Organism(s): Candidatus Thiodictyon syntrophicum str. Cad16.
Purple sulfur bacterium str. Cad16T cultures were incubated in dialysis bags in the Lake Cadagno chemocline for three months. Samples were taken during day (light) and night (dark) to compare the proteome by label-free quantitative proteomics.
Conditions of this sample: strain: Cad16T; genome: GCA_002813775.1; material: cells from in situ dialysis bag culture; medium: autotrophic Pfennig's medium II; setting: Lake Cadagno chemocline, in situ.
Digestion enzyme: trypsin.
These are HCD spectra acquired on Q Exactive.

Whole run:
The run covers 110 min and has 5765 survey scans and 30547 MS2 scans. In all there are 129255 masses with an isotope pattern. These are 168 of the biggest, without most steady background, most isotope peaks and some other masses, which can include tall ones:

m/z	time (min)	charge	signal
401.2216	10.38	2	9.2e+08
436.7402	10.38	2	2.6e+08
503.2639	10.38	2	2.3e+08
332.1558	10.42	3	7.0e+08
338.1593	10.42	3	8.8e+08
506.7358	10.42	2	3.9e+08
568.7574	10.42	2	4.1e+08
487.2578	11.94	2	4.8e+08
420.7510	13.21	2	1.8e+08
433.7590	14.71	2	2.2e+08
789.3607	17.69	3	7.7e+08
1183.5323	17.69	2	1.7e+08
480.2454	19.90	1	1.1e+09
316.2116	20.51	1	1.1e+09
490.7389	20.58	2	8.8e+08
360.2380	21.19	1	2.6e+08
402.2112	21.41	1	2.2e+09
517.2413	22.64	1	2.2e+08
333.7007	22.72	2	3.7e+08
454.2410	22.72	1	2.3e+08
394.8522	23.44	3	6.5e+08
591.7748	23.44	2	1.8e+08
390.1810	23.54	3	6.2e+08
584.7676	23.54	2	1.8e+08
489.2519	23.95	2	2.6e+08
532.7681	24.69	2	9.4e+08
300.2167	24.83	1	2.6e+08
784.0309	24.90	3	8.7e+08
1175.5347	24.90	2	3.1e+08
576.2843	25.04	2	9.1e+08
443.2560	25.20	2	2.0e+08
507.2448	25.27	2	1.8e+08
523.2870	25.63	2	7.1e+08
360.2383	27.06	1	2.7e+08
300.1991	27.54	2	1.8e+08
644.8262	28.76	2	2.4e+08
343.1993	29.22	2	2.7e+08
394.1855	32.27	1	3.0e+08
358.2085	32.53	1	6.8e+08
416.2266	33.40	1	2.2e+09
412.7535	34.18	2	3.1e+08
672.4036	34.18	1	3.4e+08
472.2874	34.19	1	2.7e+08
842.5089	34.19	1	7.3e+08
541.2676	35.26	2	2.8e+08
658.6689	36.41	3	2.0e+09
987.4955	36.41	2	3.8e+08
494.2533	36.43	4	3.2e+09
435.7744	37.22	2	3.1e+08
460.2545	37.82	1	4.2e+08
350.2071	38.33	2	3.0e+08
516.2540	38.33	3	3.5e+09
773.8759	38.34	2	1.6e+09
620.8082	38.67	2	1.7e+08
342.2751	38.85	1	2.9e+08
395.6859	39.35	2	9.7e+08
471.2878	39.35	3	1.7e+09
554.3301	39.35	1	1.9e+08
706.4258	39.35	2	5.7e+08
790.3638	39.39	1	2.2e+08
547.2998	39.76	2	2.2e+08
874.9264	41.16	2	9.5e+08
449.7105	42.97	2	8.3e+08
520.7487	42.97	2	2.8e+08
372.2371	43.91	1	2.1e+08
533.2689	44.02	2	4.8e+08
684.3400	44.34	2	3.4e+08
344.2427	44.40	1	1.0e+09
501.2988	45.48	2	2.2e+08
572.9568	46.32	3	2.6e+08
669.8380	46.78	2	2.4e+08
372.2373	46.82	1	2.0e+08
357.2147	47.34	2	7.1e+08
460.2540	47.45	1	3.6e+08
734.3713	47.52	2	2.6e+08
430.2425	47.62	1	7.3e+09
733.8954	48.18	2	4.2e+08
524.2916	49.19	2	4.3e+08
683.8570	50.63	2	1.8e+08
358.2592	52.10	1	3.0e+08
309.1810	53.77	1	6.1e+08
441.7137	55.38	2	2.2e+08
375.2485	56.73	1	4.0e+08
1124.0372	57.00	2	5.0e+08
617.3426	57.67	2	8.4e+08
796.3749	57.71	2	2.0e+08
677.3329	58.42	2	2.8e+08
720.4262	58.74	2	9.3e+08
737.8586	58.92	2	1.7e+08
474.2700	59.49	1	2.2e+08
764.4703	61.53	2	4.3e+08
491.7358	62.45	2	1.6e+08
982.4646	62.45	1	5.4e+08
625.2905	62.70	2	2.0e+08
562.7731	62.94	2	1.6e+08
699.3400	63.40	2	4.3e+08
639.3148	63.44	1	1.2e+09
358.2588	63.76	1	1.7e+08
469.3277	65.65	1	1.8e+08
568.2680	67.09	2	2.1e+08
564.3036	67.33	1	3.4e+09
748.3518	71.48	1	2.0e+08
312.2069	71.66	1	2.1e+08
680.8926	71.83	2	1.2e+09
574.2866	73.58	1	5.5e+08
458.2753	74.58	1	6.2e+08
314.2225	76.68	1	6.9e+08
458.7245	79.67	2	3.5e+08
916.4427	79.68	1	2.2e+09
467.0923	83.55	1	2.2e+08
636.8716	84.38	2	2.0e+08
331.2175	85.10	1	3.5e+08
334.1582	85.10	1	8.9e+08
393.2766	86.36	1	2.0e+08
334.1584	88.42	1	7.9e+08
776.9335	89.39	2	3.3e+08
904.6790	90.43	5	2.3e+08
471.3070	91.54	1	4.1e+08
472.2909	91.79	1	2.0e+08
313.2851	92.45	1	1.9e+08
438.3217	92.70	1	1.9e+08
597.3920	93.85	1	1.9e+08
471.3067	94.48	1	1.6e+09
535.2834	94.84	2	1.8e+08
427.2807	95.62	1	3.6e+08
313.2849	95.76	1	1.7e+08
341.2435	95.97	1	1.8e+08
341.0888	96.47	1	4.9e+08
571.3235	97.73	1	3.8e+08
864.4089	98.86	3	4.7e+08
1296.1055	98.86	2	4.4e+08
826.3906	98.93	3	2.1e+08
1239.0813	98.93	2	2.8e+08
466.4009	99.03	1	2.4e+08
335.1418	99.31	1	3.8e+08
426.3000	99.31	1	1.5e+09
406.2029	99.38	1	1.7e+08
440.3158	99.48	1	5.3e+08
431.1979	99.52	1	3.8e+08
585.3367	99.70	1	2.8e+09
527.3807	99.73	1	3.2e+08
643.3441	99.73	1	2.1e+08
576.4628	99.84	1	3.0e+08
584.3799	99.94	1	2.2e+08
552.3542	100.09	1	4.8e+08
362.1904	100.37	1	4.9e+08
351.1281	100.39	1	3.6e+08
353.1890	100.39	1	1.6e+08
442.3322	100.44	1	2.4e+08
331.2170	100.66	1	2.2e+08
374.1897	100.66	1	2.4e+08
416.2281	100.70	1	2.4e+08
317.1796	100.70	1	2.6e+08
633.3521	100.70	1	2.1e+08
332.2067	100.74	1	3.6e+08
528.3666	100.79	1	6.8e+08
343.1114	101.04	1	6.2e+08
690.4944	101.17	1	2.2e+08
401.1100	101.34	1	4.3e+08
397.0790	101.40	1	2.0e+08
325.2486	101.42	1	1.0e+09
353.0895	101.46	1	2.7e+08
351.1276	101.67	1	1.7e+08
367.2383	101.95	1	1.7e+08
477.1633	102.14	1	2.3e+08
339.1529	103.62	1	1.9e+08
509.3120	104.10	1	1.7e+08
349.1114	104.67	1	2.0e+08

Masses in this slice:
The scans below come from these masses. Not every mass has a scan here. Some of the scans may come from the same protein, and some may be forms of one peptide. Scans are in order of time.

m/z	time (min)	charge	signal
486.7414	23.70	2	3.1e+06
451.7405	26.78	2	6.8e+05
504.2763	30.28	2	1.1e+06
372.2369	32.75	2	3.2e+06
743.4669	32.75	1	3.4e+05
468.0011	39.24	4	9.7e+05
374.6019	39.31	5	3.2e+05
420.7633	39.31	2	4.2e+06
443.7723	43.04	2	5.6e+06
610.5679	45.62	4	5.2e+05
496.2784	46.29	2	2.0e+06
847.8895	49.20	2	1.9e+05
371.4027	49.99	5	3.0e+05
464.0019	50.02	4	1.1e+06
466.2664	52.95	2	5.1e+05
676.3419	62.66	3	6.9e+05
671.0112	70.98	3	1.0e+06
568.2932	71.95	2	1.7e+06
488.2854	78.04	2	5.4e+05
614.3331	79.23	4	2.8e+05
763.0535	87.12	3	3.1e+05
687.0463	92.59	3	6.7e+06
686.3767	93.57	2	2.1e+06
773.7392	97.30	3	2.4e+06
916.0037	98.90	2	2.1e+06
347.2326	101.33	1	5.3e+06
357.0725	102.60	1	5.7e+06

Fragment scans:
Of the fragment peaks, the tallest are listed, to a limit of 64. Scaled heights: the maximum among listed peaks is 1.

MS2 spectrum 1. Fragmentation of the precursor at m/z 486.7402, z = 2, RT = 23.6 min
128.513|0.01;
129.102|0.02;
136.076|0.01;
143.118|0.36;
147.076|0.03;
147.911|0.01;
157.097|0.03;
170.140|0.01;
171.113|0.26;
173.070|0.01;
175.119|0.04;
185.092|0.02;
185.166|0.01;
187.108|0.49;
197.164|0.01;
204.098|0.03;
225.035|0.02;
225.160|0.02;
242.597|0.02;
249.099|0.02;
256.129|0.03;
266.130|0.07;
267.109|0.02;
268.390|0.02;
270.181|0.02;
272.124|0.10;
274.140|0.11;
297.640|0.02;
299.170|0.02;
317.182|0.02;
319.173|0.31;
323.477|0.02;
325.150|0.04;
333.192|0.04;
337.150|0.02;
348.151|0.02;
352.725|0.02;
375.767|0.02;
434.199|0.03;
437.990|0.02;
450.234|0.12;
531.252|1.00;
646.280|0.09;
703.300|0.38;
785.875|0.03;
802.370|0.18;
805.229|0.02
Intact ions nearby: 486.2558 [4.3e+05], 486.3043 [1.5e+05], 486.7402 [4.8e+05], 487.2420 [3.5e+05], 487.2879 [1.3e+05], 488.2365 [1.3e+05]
Likeliest peptide: GLVGDPDGSR, 0.99
Source protein: Porphobilinogen deaminase (hemC, A0A2K8U619, Candidatus Thiodictyon)
Peak labels: internal VG-28 129.10; a2 143.12; internal VG 157.10; b2 171.11; y1 175.12; y5^2 266.13; b3 270.18; internal VGD 272.12; y3 319.17; y4 434.20; y5 531.25; y6 646.28; y7 703.30; y8 802.37

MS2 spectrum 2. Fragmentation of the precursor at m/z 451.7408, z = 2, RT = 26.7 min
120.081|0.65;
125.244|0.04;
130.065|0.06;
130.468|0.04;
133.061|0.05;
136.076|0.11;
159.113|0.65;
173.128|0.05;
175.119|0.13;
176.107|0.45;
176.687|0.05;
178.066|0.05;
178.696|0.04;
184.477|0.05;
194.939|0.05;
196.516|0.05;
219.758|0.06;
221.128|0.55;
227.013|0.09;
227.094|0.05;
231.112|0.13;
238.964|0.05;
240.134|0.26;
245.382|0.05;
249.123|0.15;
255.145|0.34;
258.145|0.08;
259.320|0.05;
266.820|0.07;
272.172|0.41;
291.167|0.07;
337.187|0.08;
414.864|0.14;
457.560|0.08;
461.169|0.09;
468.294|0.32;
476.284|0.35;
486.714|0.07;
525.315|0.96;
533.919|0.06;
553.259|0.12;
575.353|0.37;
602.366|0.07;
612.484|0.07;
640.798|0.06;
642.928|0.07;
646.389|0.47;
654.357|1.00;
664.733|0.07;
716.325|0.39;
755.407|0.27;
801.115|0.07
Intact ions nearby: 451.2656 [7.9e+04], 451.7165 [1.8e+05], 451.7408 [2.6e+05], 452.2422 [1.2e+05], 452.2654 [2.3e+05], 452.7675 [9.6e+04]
Likeliest peptide: FTEGPVPR, 0.99
Source protein: Taurine catabolism dioxygenase TauD (THSYN_10395, A0A2K8U6T9, Candidatus Thiodictyon)
Peak labels: immonium F 120.08; y1 175.12; a2 221.13; b2-18 231.11; b2 249.12; y2-17 255.15; y2 272.17; y4 468.29; y5 525.32; y6 654.36; y7 755.41

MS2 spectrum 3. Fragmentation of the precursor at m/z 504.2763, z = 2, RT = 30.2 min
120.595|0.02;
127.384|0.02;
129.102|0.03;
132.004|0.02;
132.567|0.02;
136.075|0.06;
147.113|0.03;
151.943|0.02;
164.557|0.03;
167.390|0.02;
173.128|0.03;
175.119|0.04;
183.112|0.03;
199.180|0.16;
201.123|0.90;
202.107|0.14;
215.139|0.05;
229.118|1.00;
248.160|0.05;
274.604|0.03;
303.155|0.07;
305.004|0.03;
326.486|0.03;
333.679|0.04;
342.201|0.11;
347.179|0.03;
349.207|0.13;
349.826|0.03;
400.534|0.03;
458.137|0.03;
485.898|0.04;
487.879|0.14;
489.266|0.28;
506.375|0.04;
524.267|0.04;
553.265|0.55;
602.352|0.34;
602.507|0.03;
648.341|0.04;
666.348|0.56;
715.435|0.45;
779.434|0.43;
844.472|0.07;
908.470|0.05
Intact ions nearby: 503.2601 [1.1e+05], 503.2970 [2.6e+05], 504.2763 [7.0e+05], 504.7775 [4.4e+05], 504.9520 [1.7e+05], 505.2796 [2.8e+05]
Likeliest peptide: VEIIGM(ox)TTK, 0.99
Source protein: Porphobilinogen deaminase (hemC, A0A2K8U619, Candidatus Thiodictyon)
Peak labels: y1-18 129.10; y1 147.11; a2 201.12; b2 229.12; y2 248.16; y6^2 333.68; b3 342.20; y3 349.21; y5-64 489.27; y5 553.27; y6-64 602.35; y6-18 648.34; y6 666.35; y7-64 715.44; y7 779.43; y8-64 844.47; y8 908.47

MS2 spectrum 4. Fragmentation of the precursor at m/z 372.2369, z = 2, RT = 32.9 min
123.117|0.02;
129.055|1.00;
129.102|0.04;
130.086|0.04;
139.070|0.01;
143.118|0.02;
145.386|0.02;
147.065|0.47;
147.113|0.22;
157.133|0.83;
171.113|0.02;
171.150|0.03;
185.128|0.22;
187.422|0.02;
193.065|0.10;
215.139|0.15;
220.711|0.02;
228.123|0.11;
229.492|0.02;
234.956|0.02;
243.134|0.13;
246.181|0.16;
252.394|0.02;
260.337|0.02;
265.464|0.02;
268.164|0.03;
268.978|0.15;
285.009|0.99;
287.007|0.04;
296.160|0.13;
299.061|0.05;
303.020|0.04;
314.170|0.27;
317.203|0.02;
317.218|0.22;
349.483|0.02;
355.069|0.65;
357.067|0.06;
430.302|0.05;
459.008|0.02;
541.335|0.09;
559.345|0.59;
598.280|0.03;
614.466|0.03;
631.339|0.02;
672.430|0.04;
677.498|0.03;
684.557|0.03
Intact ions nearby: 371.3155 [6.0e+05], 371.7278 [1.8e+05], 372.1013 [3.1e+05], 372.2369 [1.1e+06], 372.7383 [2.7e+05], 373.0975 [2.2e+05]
Likeliest peptide: AIEIAVK, 0.95
Source protein: Large ribosomal subunit protein uL13 (rplM, A0A2K8UEU0, Candidatus Thiodictyon)
Peak labels: y1-18 129.10; y1-17 130.09; y1 147.11; a2 157.13; b2 185.13; y2 246.18; b3-18 296.16; b3 314.17; y3 317.22; y4 430.30; y5-18 541.34; y5 559.35; y6 672.43

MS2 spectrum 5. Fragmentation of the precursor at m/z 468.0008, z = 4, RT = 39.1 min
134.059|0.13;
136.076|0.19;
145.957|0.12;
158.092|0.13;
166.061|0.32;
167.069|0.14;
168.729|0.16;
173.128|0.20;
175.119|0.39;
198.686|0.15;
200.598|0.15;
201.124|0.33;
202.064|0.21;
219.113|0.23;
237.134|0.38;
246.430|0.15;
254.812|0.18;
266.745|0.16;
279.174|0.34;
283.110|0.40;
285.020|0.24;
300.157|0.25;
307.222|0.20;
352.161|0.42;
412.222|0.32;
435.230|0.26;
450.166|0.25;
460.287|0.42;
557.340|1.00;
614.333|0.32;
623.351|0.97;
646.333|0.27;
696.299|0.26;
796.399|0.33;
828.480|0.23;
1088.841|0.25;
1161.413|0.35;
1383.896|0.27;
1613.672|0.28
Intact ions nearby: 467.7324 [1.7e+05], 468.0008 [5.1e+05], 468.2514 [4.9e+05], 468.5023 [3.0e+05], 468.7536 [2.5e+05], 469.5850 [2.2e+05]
Likeliest peptide: VHDLIAM(ox)LHHEPTALR, 0.99
Source protein: Porphobilinogen deaminase (hemC, A0A2K8U619, Candidatus Thiodictyon)
Peak labels: y1-17 158.09; y1 175.12; b2 237.13; y5^2 279.17; b3 352.16; y7^2 412.22; y4 460.29; y5 557.34; y11-64^2 614.33; y11^2 646.33; b7 796.40

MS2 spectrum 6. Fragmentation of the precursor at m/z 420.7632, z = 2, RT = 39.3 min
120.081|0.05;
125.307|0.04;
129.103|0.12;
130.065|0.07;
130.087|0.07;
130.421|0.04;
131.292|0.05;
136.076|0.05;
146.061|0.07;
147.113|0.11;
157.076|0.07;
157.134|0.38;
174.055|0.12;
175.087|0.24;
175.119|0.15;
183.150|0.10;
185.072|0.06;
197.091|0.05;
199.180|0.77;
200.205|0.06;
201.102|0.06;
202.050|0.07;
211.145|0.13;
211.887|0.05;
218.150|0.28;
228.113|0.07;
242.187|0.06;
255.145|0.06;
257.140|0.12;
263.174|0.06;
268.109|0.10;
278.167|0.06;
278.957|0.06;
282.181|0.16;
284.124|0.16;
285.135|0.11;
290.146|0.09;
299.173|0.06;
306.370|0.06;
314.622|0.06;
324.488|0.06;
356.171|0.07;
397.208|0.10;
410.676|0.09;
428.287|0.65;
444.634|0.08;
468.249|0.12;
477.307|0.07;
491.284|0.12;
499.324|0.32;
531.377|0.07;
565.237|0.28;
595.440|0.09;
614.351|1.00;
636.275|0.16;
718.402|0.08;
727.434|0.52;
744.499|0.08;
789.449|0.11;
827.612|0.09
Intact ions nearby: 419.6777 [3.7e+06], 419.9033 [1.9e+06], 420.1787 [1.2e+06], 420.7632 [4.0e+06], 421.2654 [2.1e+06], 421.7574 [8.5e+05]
Likeliest peptide: ILDAPLAK, 0.99
Source protein: Porphobilinogen deaminase (hemC, A0A2K8U619, Candidatus Thiodictyon)
Peak labels: y1-18 129.10; y1-17 130.09; y1 147.11; internal PL-28 183.15; a2 199.18; internal PL 211.15; y2 218.15; internal APL 282.18; internal DAP 284.12; internal LDAP 397.21; y4 428.29; y5 499.32; y6 614.35; y7 727.43

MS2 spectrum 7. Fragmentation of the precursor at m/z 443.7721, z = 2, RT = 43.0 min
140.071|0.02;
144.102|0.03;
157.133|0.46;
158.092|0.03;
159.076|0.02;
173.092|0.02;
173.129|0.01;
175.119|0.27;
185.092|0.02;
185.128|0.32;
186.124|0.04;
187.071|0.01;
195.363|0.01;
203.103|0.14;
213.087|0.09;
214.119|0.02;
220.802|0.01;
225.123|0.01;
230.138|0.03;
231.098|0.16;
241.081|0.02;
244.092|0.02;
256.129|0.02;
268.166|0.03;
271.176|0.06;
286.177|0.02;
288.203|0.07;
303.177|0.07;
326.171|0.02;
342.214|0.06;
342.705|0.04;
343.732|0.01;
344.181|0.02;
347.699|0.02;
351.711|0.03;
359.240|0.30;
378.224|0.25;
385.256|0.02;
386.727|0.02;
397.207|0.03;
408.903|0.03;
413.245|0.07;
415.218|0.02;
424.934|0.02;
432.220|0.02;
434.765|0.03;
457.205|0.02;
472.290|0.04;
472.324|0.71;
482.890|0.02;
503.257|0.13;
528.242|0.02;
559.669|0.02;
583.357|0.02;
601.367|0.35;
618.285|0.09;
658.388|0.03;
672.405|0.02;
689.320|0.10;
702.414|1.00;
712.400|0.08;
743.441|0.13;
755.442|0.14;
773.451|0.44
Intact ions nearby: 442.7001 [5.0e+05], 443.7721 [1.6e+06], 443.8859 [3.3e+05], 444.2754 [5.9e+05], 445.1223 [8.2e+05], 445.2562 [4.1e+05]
Likeliest peptide: LATELALR, 0.99
Source protein: Large ribosomal subunit protein uL13 (rplM, A0A2K8UEU0, Candidatus Thiodictyon)
Peak labels: a2 157.13; y1-17 158.09; internal AT 173.09; y1 175.12; b2 185.13; internal TE-28 203.10; internal TE-18 213.09; internal TE 231.10; b3-18 268.17; y2-17 271.18; b3 286.18; y2 288.20; internal TEL-18 326.17; y3-17 342.21; y6-18^2 342.71; internal TEL 344.18; y6^2 351.71; y3 359.24; y7-18^2 378.22; b4-18 397.21; b4 415.22; precursor-18^2 434.77; y4 472.32; y5-18 583.36; y5 601.37; y6 702.41; y7-18 755.44; y7 773.45

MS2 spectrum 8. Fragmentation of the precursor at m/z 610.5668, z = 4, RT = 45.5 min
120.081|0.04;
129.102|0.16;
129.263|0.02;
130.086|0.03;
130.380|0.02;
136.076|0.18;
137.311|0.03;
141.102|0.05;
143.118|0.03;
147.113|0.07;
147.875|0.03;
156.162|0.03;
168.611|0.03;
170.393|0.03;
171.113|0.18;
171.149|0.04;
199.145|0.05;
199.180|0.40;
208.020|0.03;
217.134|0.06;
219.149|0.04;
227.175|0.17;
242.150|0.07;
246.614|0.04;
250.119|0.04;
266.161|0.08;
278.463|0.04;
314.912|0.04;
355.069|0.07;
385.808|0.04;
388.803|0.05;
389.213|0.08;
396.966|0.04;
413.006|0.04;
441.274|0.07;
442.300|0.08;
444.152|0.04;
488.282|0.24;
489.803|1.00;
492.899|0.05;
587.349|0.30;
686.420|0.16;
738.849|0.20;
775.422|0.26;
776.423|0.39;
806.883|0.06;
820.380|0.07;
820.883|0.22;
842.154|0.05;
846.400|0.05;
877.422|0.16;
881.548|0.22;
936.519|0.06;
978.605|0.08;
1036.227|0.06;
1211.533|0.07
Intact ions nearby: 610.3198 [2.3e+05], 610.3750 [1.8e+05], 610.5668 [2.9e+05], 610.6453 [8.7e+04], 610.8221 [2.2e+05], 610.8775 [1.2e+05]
Likeliest peptide: HKPQYTPHVDTGDYIVVVNAGK selected as M+1, 0.90
Source protein: Large ribosomal subunit protein uL13 (rplM, A0A2K8UEU0, Candidatus Thiodictyon)
Peak labels: y1-18 129.10; y1-17 130.09; immonium Y 136.08; y1 147.11; b2 266.16; y4 389.21; y5 488.28; b13^3 492.90; y6 587.35; y7 686.42; b13^2 738.85; b14^2 820.38; b14^2 13C 820.88

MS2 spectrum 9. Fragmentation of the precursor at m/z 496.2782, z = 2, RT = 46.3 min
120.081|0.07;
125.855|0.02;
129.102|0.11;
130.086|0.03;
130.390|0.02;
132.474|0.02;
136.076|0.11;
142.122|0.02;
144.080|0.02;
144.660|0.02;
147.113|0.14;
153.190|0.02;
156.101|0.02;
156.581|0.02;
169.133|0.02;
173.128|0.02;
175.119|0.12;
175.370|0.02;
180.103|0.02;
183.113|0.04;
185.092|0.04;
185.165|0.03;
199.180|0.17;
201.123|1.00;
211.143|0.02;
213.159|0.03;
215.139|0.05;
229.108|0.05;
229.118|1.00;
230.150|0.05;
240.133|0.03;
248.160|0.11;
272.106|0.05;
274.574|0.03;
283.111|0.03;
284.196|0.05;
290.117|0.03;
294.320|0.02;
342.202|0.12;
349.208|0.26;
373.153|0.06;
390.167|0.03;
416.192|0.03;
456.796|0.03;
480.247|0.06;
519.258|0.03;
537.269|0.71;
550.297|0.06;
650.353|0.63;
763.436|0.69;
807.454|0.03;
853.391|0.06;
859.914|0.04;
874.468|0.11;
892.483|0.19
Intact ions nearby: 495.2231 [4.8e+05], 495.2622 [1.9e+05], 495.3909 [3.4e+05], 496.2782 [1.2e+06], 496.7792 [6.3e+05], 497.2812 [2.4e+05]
Against scan 3, the neutral mass is about 16.00 Da lighter. Recurring here: scan 3's b2, b3, y1, y2 and y3. Shifted by that mass: that scan's y5 to 537.27, y6 to 650.35, y7 to 763.44, y8 to 892.48.
Likeliest peptide: VEIIGMTTK, 0.99
Source protein: Porphobilinogen deaminase (hemC, A0A2K8U619, Candidatus Thiodictyon)
Peak labels: y1-18 129.10; y1-17 130.09; y1 147.11; a2 201.12; b2 229.12; y2-18 230.15; y2 248.16; internal GMT-18 272.11; internal IIG 284.20; internal GMT 290.12; b3 342.20; y3 349.21; y4 480.25; y5-18 519.26; y5 537.27; y6 650.35; y7 763.44; y8-18 874.47; y8 892.48

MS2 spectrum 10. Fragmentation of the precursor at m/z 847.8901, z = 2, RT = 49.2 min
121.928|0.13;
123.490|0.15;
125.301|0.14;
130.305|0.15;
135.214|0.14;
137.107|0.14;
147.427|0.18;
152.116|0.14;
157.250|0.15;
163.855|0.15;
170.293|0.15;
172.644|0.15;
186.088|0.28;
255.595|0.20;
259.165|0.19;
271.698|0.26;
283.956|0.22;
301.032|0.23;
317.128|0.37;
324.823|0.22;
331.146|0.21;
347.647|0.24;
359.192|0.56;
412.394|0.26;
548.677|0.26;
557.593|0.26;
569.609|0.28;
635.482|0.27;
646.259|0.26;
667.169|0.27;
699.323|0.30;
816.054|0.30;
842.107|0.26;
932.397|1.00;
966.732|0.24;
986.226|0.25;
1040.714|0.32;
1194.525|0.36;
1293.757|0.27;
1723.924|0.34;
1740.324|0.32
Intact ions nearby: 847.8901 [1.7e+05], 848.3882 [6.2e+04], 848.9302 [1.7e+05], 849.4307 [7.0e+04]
Likeliest peptide: ANMAIYVGQTGDDPDK, 0.90
Source protein: Taurine catabolism dioxygenase TauD (THSYN_10395, A0A2K8U6T9, Candidatus Thiodictyon)
Peak labels: b2 186.09; b3 317.13; y3 359.19; y9 932.40; y11 1194.53

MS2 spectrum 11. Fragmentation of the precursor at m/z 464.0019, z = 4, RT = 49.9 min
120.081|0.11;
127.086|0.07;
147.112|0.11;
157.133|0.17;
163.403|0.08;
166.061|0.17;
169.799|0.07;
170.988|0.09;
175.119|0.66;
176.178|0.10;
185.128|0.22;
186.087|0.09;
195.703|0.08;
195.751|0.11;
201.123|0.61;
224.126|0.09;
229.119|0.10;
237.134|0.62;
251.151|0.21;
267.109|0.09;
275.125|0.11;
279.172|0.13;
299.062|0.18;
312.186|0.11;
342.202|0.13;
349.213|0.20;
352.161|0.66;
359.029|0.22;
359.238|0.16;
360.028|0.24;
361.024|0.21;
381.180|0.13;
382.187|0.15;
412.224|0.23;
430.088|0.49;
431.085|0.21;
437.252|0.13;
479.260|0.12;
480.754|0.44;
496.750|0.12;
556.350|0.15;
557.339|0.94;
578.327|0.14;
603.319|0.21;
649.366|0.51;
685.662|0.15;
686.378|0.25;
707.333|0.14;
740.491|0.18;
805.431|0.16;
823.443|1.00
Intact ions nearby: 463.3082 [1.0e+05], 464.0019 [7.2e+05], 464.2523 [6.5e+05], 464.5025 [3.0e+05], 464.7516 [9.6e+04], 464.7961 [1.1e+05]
Against scan 5, the neutral mass is about 16.00 Da lighter. The peaks in common include that scan's b2, b3, y1, y5, y5^2 and y7^2.
Likeliest peptide: VHDLIAMLHHEPTALR, 0.99
Source protein: Porphobilinogen deaminase (hemC, A0A2K8U619, Candidatus Thiodictyon)
Peak labels: internal IA-28 157.13; y1 175.12; internal IA 185.13; internal DL-28 201.12; internal DL 229.12; b2 237.13; internal LH 251.15; internal HE 267.11; internal HH 275.13; y5^2 279.17; internal DLI 342.20; b3 352.16; y3 359.24; internal MLH 382.19; y7^2 412.22; internal HDLI 479.26; y8^2 480.75; y5 557.34; b5 578.33; b6 649.37; y6 686.38; y7-18 805.43; y7 823.44

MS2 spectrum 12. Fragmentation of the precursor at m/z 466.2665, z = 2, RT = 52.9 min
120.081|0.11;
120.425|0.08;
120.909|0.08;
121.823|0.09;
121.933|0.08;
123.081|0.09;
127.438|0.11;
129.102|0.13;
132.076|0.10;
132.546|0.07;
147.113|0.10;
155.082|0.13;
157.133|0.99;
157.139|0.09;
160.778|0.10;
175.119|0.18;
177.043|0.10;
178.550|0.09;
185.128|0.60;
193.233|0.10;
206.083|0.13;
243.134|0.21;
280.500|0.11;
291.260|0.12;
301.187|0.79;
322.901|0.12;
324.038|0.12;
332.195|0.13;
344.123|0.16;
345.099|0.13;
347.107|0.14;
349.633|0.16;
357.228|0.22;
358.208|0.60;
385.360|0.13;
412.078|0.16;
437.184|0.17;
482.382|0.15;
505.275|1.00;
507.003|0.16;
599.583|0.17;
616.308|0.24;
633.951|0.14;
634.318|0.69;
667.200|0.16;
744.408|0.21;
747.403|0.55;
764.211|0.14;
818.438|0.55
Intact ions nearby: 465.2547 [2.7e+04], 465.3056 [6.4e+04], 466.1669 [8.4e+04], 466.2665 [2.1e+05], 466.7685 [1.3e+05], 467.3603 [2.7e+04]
Likeliest peptide: LAIEFGPGK, 0.99
Source protein: Malonyl CoA-acyl carrier protein transacylase (THSYN_16090, A0A2K8U9V1, Candidatus Thiodictyon)
Peak labels: immonium F 120.08; y1-18 129.10; y1 147.11; internal GP 155.08; a2 157.13; b2 185.13; internal IE 243.13; y3 301.19; y4 358.21; y5 505.28; y6-18 616.31; y6 634.32; y7 747.40; y8 818.44

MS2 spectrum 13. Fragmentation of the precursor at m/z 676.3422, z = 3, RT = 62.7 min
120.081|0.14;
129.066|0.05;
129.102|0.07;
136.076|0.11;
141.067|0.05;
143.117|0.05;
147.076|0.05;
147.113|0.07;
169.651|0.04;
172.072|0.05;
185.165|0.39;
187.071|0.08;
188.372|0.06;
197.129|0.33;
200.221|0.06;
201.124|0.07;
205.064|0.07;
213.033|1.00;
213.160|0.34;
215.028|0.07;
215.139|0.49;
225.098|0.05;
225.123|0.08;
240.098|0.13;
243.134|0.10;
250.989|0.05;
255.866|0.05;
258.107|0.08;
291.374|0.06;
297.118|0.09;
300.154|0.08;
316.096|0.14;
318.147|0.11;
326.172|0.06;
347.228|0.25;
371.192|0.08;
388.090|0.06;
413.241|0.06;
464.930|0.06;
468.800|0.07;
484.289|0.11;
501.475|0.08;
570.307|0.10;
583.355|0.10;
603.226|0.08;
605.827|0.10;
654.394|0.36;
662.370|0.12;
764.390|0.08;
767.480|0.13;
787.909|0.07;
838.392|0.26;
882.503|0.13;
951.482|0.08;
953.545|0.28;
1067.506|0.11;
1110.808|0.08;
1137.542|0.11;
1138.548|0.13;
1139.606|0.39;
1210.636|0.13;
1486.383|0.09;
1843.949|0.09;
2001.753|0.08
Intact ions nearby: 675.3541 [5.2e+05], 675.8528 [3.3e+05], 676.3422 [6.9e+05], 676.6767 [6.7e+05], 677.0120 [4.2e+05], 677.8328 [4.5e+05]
Likeliest peptide: ELEQGM(ox)LAGEADLAVHSLK, 0.99
Source protein: Porphobilinogen deaminase (hemC, A0A2K8U619, Candidatus Thiodictyon)
Peak labels: y1-18 129.10; y1 147.11; a2 215.14; b2-18 225.12; internal AGE-18 240.10; b2 243.13; internal AGE 258.11; internal ADL 300.15; internal GM(ox)L 318.15; y3 347.23; internal LEQ 371.19; y4 484.29; y11^2 570.31; y5 583.36; y12^2 605.83; y6 654.39; y13^2 662.37; y15^2 764.39; y7 767.48; y8 882.50; y9 953.55; y11 1139.61; y12 1210.64

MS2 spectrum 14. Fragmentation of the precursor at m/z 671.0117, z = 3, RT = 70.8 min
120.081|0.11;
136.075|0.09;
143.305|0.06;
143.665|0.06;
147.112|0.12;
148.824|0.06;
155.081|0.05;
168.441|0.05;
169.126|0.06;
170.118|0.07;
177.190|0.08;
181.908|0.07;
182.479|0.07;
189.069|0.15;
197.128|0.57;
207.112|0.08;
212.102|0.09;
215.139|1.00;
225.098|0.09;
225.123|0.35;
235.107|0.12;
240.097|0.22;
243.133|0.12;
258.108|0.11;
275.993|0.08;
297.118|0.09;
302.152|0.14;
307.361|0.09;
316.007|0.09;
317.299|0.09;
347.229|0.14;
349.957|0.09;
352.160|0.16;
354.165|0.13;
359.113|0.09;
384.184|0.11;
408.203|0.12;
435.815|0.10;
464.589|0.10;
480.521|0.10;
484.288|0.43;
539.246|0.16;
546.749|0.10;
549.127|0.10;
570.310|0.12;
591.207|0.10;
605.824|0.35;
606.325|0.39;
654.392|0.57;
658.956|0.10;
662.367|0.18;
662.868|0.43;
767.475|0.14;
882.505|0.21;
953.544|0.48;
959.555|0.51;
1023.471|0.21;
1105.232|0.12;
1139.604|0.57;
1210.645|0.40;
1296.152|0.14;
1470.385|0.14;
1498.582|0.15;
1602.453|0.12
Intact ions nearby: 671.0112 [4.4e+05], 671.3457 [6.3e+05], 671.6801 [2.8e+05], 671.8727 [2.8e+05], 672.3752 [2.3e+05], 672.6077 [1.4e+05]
Compared with scan 13, the neutral mass is about 15.99 Da lighter. Shared peaks include that scan's y7, y8, y9, y11, y11^2, y12, y12^2 and y13^2.
Likeliest peptide: ELEQGMLAGEADLAVHSLK, 0.99
Source protein: Porphobilinogen deaminase (hemC, A0A2K8U619, Candidatus Thiodictyon)
Peak labels: y1 147.11; internal GM 189.07; a2 215.14; internal HS 225.10; b2-18 225.12; internal EQ-18 240.10; b2 243.13; internal EQ 258.11; internal GML 302.15; y3 347.23; b3-18 354.17; y4 484.29; b5-18 539.25; y11^2 570.31; y12^2 605.82; y12^2 13C 606.33; y6 654.39; y13^2 662.37; y7 767.48; y8 882.51; y9 953.54; y11 1139.60; y12 1210.65

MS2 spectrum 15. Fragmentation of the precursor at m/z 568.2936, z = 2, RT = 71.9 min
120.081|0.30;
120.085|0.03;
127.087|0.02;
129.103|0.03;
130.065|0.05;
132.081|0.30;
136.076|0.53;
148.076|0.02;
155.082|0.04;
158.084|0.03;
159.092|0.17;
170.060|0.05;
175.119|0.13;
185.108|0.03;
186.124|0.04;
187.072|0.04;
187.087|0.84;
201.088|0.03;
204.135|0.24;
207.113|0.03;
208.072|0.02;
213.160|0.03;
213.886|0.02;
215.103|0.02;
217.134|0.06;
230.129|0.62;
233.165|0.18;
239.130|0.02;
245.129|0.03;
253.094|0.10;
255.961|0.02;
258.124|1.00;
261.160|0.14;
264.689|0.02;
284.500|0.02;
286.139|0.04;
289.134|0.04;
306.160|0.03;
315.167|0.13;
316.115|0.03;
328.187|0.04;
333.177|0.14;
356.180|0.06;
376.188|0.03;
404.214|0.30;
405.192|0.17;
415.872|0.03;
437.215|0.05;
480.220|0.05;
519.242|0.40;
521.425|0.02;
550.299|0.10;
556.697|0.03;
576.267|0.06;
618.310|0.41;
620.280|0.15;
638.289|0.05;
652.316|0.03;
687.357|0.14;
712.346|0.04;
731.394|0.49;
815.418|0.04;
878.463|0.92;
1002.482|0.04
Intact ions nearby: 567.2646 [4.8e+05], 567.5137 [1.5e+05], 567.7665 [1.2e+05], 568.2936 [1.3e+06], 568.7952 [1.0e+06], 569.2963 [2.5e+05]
Likeliest peptide: AWFLVDAEGK, 0.99
Source protein: Large ribosomal subunit protein uL13 (rplM, A0A2K8UEU0, Candidatus Thiodictyon)
Peak labels: immonium F 120.08; y1-18 129.10; immonium W 159.09; y2-18 186.12; internal DA 187.07; internal AE 201.09; y2 204.14; internal LV 213.16; internal VD 215.10; a2 230.13; internal FL-28 233.17; b2 258.12; internal FL 261.16; internal VDA 286.14; y3-18 315.17; internal DAE 316.12; internal LVD 328.19; y3 333.18; y4 404.21; b3 405.19; y5 519.24; y6 618.31; y7 731.39; y8 878.46

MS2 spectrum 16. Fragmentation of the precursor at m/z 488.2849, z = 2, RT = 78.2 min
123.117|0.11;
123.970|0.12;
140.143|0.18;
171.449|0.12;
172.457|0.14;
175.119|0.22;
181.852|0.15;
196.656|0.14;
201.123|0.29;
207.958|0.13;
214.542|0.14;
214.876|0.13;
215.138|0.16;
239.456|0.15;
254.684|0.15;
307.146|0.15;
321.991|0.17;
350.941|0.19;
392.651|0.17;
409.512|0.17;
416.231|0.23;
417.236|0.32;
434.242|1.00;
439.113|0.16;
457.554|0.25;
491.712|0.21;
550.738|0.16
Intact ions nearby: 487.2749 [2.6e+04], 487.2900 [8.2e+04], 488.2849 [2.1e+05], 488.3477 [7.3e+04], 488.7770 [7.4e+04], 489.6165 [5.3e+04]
Likeliest peptide: not identified

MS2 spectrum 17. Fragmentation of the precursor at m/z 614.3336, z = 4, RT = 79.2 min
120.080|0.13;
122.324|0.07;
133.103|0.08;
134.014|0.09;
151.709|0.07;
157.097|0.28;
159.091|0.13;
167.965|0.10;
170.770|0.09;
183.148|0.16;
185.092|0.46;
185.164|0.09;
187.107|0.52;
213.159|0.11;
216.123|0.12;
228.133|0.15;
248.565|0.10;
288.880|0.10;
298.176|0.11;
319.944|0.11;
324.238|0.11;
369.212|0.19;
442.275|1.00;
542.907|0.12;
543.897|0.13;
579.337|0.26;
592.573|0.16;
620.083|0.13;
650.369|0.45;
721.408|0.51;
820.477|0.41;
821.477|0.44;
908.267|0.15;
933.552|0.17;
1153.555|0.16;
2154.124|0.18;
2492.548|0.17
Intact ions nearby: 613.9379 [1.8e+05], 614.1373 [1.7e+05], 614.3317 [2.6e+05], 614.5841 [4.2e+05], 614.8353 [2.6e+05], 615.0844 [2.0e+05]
Likeliest peptide: SPLAMWQAEHVTAVLVAAHPGLR, 0.90
Source protein: Porphobilinogen deaminase (hemC, A0A2K8U619, Candidatus Thiodictyon)
Peak labels: a2 157.10; immonium W 159.09; b2 185.09; internal VL-28 185.16; internal VL 213.16; b3 298.18; b4 369.21; y4 442.28; y5 579.34; y22^4 592.57; y6 650.37; y7 721.41; y8 820.48; y9 933.55

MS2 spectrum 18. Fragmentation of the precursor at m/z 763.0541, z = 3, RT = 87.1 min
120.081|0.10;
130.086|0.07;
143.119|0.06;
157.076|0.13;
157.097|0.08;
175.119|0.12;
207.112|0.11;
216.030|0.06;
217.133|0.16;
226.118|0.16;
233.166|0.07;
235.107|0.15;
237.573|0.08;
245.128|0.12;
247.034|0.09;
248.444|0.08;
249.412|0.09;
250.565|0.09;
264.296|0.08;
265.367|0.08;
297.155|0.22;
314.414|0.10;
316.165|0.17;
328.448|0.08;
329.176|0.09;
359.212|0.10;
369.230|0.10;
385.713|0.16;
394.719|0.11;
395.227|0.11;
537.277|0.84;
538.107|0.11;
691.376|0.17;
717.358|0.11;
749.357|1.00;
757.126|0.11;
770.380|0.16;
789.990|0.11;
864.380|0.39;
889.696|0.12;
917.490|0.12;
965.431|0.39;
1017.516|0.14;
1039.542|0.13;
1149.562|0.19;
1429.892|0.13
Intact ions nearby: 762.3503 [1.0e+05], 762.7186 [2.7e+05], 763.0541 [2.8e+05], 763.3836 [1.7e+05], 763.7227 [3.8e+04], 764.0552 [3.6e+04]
Likeliest peptide: TTPQAPPLSPFALTDPDAYQR selected as M+1, 0.90
Source protein: Taurine catabolism dioxygenase TauD (THSYN_10395, A0A2K8U6T9, Candidatus Thiodictyon)
Peak labels: immonium F 120.08; y1 175.12; internal AY-28 207.11; internal PF-28 217.13; internal PQ 226.12; internal AY 235.11; internal PF 245.13; internal PQA 297.16; internal PFA 316.17; internal PPLS 395.23; y4 537.28; y6 749.36; y7 864.38; y8 965.43; y10 1149.56

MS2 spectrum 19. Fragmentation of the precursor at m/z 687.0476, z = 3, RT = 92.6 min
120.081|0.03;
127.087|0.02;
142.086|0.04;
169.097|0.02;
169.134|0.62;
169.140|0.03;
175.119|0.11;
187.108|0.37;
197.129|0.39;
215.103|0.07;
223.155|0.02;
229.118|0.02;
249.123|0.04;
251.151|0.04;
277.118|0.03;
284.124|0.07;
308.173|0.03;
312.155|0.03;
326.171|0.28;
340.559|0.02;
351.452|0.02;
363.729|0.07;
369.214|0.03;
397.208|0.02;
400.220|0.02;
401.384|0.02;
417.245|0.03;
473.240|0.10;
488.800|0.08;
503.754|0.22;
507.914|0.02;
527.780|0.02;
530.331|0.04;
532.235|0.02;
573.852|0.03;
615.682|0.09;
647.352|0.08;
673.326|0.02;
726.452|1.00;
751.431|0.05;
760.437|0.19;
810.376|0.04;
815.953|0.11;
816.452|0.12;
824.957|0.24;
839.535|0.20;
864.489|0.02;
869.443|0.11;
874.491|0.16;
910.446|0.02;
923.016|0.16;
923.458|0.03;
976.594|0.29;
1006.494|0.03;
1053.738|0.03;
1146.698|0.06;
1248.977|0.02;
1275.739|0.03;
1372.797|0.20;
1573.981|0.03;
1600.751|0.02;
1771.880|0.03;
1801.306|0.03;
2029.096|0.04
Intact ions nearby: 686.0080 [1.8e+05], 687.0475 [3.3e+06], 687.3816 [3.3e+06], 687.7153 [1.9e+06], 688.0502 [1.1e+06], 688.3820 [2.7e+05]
Likeliest peptide: DVPVEFPEGLHLPVILER, 0.99
Source protein: Porphobilinogen deaminase (hemC, A0A2K8U619, Candidatus Thiodictyon)
Peak labels: immonium F 120.08; internal VP-28 169.13; y1 175.12; a2 187.11; internal VP 197.13; b2 215.10; internal LH-28 223.16; internal VE 229.12; internal EF-28 249.12; internal LH 251.15; internal EF 277.12; internal PEG 284.12; internal GLH 308.17; b3 312.16; internal PVE 326.17; y6^2 363.73; internal PEGL 397.21; y3-17 400.22; y3 417.25; internal PVEF 473.24; y8^2 488.80; y4 530.33; y10^2 573.85; y16^3 615.68; internal PEGLHL 647.35; y6 726.45; y13-18^2 751.43; y13^2 760.44; y14-18^2 815.95; y14-18^2 13C 816.45; y14^2 824.96; y7 839.54; y15^2 874.49; y16^2 923.02; y8 976.59; y10 1146.70; y11 1275.74; y12 1372.80

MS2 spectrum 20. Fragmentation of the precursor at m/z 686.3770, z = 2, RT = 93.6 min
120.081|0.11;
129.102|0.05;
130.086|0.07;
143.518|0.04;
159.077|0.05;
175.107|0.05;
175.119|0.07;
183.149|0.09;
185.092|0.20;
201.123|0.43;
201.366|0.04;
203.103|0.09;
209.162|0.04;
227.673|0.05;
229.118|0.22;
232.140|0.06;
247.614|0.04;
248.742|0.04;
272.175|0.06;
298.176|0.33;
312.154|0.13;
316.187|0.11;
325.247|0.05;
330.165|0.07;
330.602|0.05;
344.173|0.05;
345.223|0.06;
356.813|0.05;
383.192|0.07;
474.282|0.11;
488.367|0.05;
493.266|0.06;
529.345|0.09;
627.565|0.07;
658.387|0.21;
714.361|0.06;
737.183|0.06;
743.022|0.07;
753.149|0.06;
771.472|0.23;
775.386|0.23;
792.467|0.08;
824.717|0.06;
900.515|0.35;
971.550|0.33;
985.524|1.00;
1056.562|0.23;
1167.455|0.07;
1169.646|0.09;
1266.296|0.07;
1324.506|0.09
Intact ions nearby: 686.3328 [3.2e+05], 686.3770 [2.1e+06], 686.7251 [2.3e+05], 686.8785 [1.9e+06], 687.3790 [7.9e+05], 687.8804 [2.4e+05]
Likeliest peptide: DLTAAEIEAILGR, 0.99
Source protein: Taurine catabolism dioxygenase TauD (THSYN_10395, A0A2K8U6T9, Candidatus Thiodictyon)
Peak labels: y1 175.12; a2 201.12; b2 229.12; y2 232.14; b3-18 312.15; b3 330.17; y3 345.22; b4-18 383.19; y5 529.35; y6 658.39; b7 714.36; y7 771.47; y8 900.52; y9 971.55

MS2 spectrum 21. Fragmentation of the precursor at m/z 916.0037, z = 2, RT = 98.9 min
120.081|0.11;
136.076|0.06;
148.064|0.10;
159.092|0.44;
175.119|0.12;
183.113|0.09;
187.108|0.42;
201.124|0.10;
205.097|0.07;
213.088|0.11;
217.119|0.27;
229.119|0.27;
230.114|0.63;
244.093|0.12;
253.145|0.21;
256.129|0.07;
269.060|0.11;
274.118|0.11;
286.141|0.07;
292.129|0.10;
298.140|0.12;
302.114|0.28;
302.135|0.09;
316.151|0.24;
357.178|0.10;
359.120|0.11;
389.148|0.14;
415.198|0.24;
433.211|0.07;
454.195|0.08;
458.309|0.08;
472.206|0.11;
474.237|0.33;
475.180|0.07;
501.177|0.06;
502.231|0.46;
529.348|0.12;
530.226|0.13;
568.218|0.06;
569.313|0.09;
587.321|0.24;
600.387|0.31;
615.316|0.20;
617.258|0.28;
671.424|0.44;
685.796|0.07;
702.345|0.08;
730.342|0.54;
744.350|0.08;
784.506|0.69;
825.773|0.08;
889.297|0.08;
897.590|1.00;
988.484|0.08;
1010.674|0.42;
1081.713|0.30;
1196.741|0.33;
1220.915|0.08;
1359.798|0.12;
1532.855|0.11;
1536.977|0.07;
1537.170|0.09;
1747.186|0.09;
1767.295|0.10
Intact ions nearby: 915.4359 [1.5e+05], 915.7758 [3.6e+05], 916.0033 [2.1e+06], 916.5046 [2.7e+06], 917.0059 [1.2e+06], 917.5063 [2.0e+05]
Likeliest peptide: LDAGDYDAIILAAAGLIR, 0.99
Source protein: Porphobilinogen deaminase (hemC, A0A2K8U619, Candidatus Thiodictyon)
Peak labels: immonium Y 136.08; y1 175.12; a2 201.12; b2 229.12; internal DAG 244.09; b4 357.18; internal DAGD 359.12; b5-18 454.20; y4 458.31; b5 472.21; y5 529.35; y6 600.39; b6-18 617.26; y7 671.42; y8 784.51; y9 897.59; y10 1010.67; y11 1081.71; y12 1196.74; y13 1359.80

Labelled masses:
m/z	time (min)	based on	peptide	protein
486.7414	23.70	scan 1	GLVGDPDGSR	hemC
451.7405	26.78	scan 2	FTEGPVPR	Taurine catabolism dioxygenase TauD (A0A2K8U6T9)
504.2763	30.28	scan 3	VEIIGM(ox)TTK	hemC
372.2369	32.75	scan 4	AIEIAVK	rplM
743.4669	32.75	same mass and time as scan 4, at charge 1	AIEIAVK	rplM
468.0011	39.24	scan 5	VHDLIAM(ox)LHHEPTALR	hemC
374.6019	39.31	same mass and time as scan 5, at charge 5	VHDLIAM(ox)LHHEPTALR	hemC
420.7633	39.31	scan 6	ILDAPLAK	hemC
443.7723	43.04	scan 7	LATELALR	rplM
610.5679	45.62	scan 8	HKPQYTPHVDTGDYIVVVNAGK selected as M+1	rplM
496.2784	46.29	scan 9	VEIIGMTTK	hemC
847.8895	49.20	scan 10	ANMAIYVGQTGDDPDK	Taurine catabolism dioxygenase TauD (A0A2K8U6T9)
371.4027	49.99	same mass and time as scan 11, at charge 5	VHDLIAMLHHEPTALR	hemC
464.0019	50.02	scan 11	VHDLIAMLHHEPTALR	hemC
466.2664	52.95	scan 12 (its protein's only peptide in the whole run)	LAIEFGPGK	Malonyl CoA-acyl carrier protein transacylase (A0A2K8U9V1) (rests on one peptide)
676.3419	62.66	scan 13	ELEQGM(ox)LAGEADLAVHSLK	hemC
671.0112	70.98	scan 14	ELEQGMLAGEADLAVHSLK	hemC
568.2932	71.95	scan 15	AWFLVDAEGK	rplM
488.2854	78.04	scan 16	unlabelled	-
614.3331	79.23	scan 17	SPLAMWQAEHVTAVLVAAHPGLR	hemC
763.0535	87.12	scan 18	TTPQAPPLSPFALTDPDAYQR selected as M+1	Taurine catabolism dioxygenase TauD (A0A2K8U6T9)
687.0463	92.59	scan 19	DVPVEFPEGLHLPVILER	hemC
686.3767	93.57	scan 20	DLTAAEIEAILGR	Taurine catabolism dioxygenase TauD (A0A2K8U6T9)
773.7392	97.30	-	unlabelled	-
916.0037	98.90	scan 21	LDAGDYDAIILAAAGLIR	hemC
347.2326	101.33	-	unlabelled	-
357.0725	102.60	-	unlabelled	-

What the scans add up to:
- Scans 1, 3, 5, 6, 9, 11, 13, 14, 17, 19 and 21: 8 peptides of Porphobilinogen deaminase (hemC, A0A2K8U619, Candidatus Thiodictyon). These scans cover residues 12-43, 47-54, 64-100, 158-175, 211-226 and 260-269 of its 308 residues.
- Scans 2, 10, 18 and 20: 4 peptides of Taurine catabolism dioxygenase TauD (THSYN_10395, A0A2K8U6T9, Candidatus Thiodictyon). These scans cover residues 2-22, 47-59, 63-78 and 280-287 of its 301 residues.
- Scans 4, 7, 8 and 15: 4 peptides of Large ribosomal subunit protein uL13 (rplM, A0A2K8UEU0, Candidatus Thiodictyon). These scans cover residues 15-24, 29-36, 41-62 and 101-107 of its 145 residues.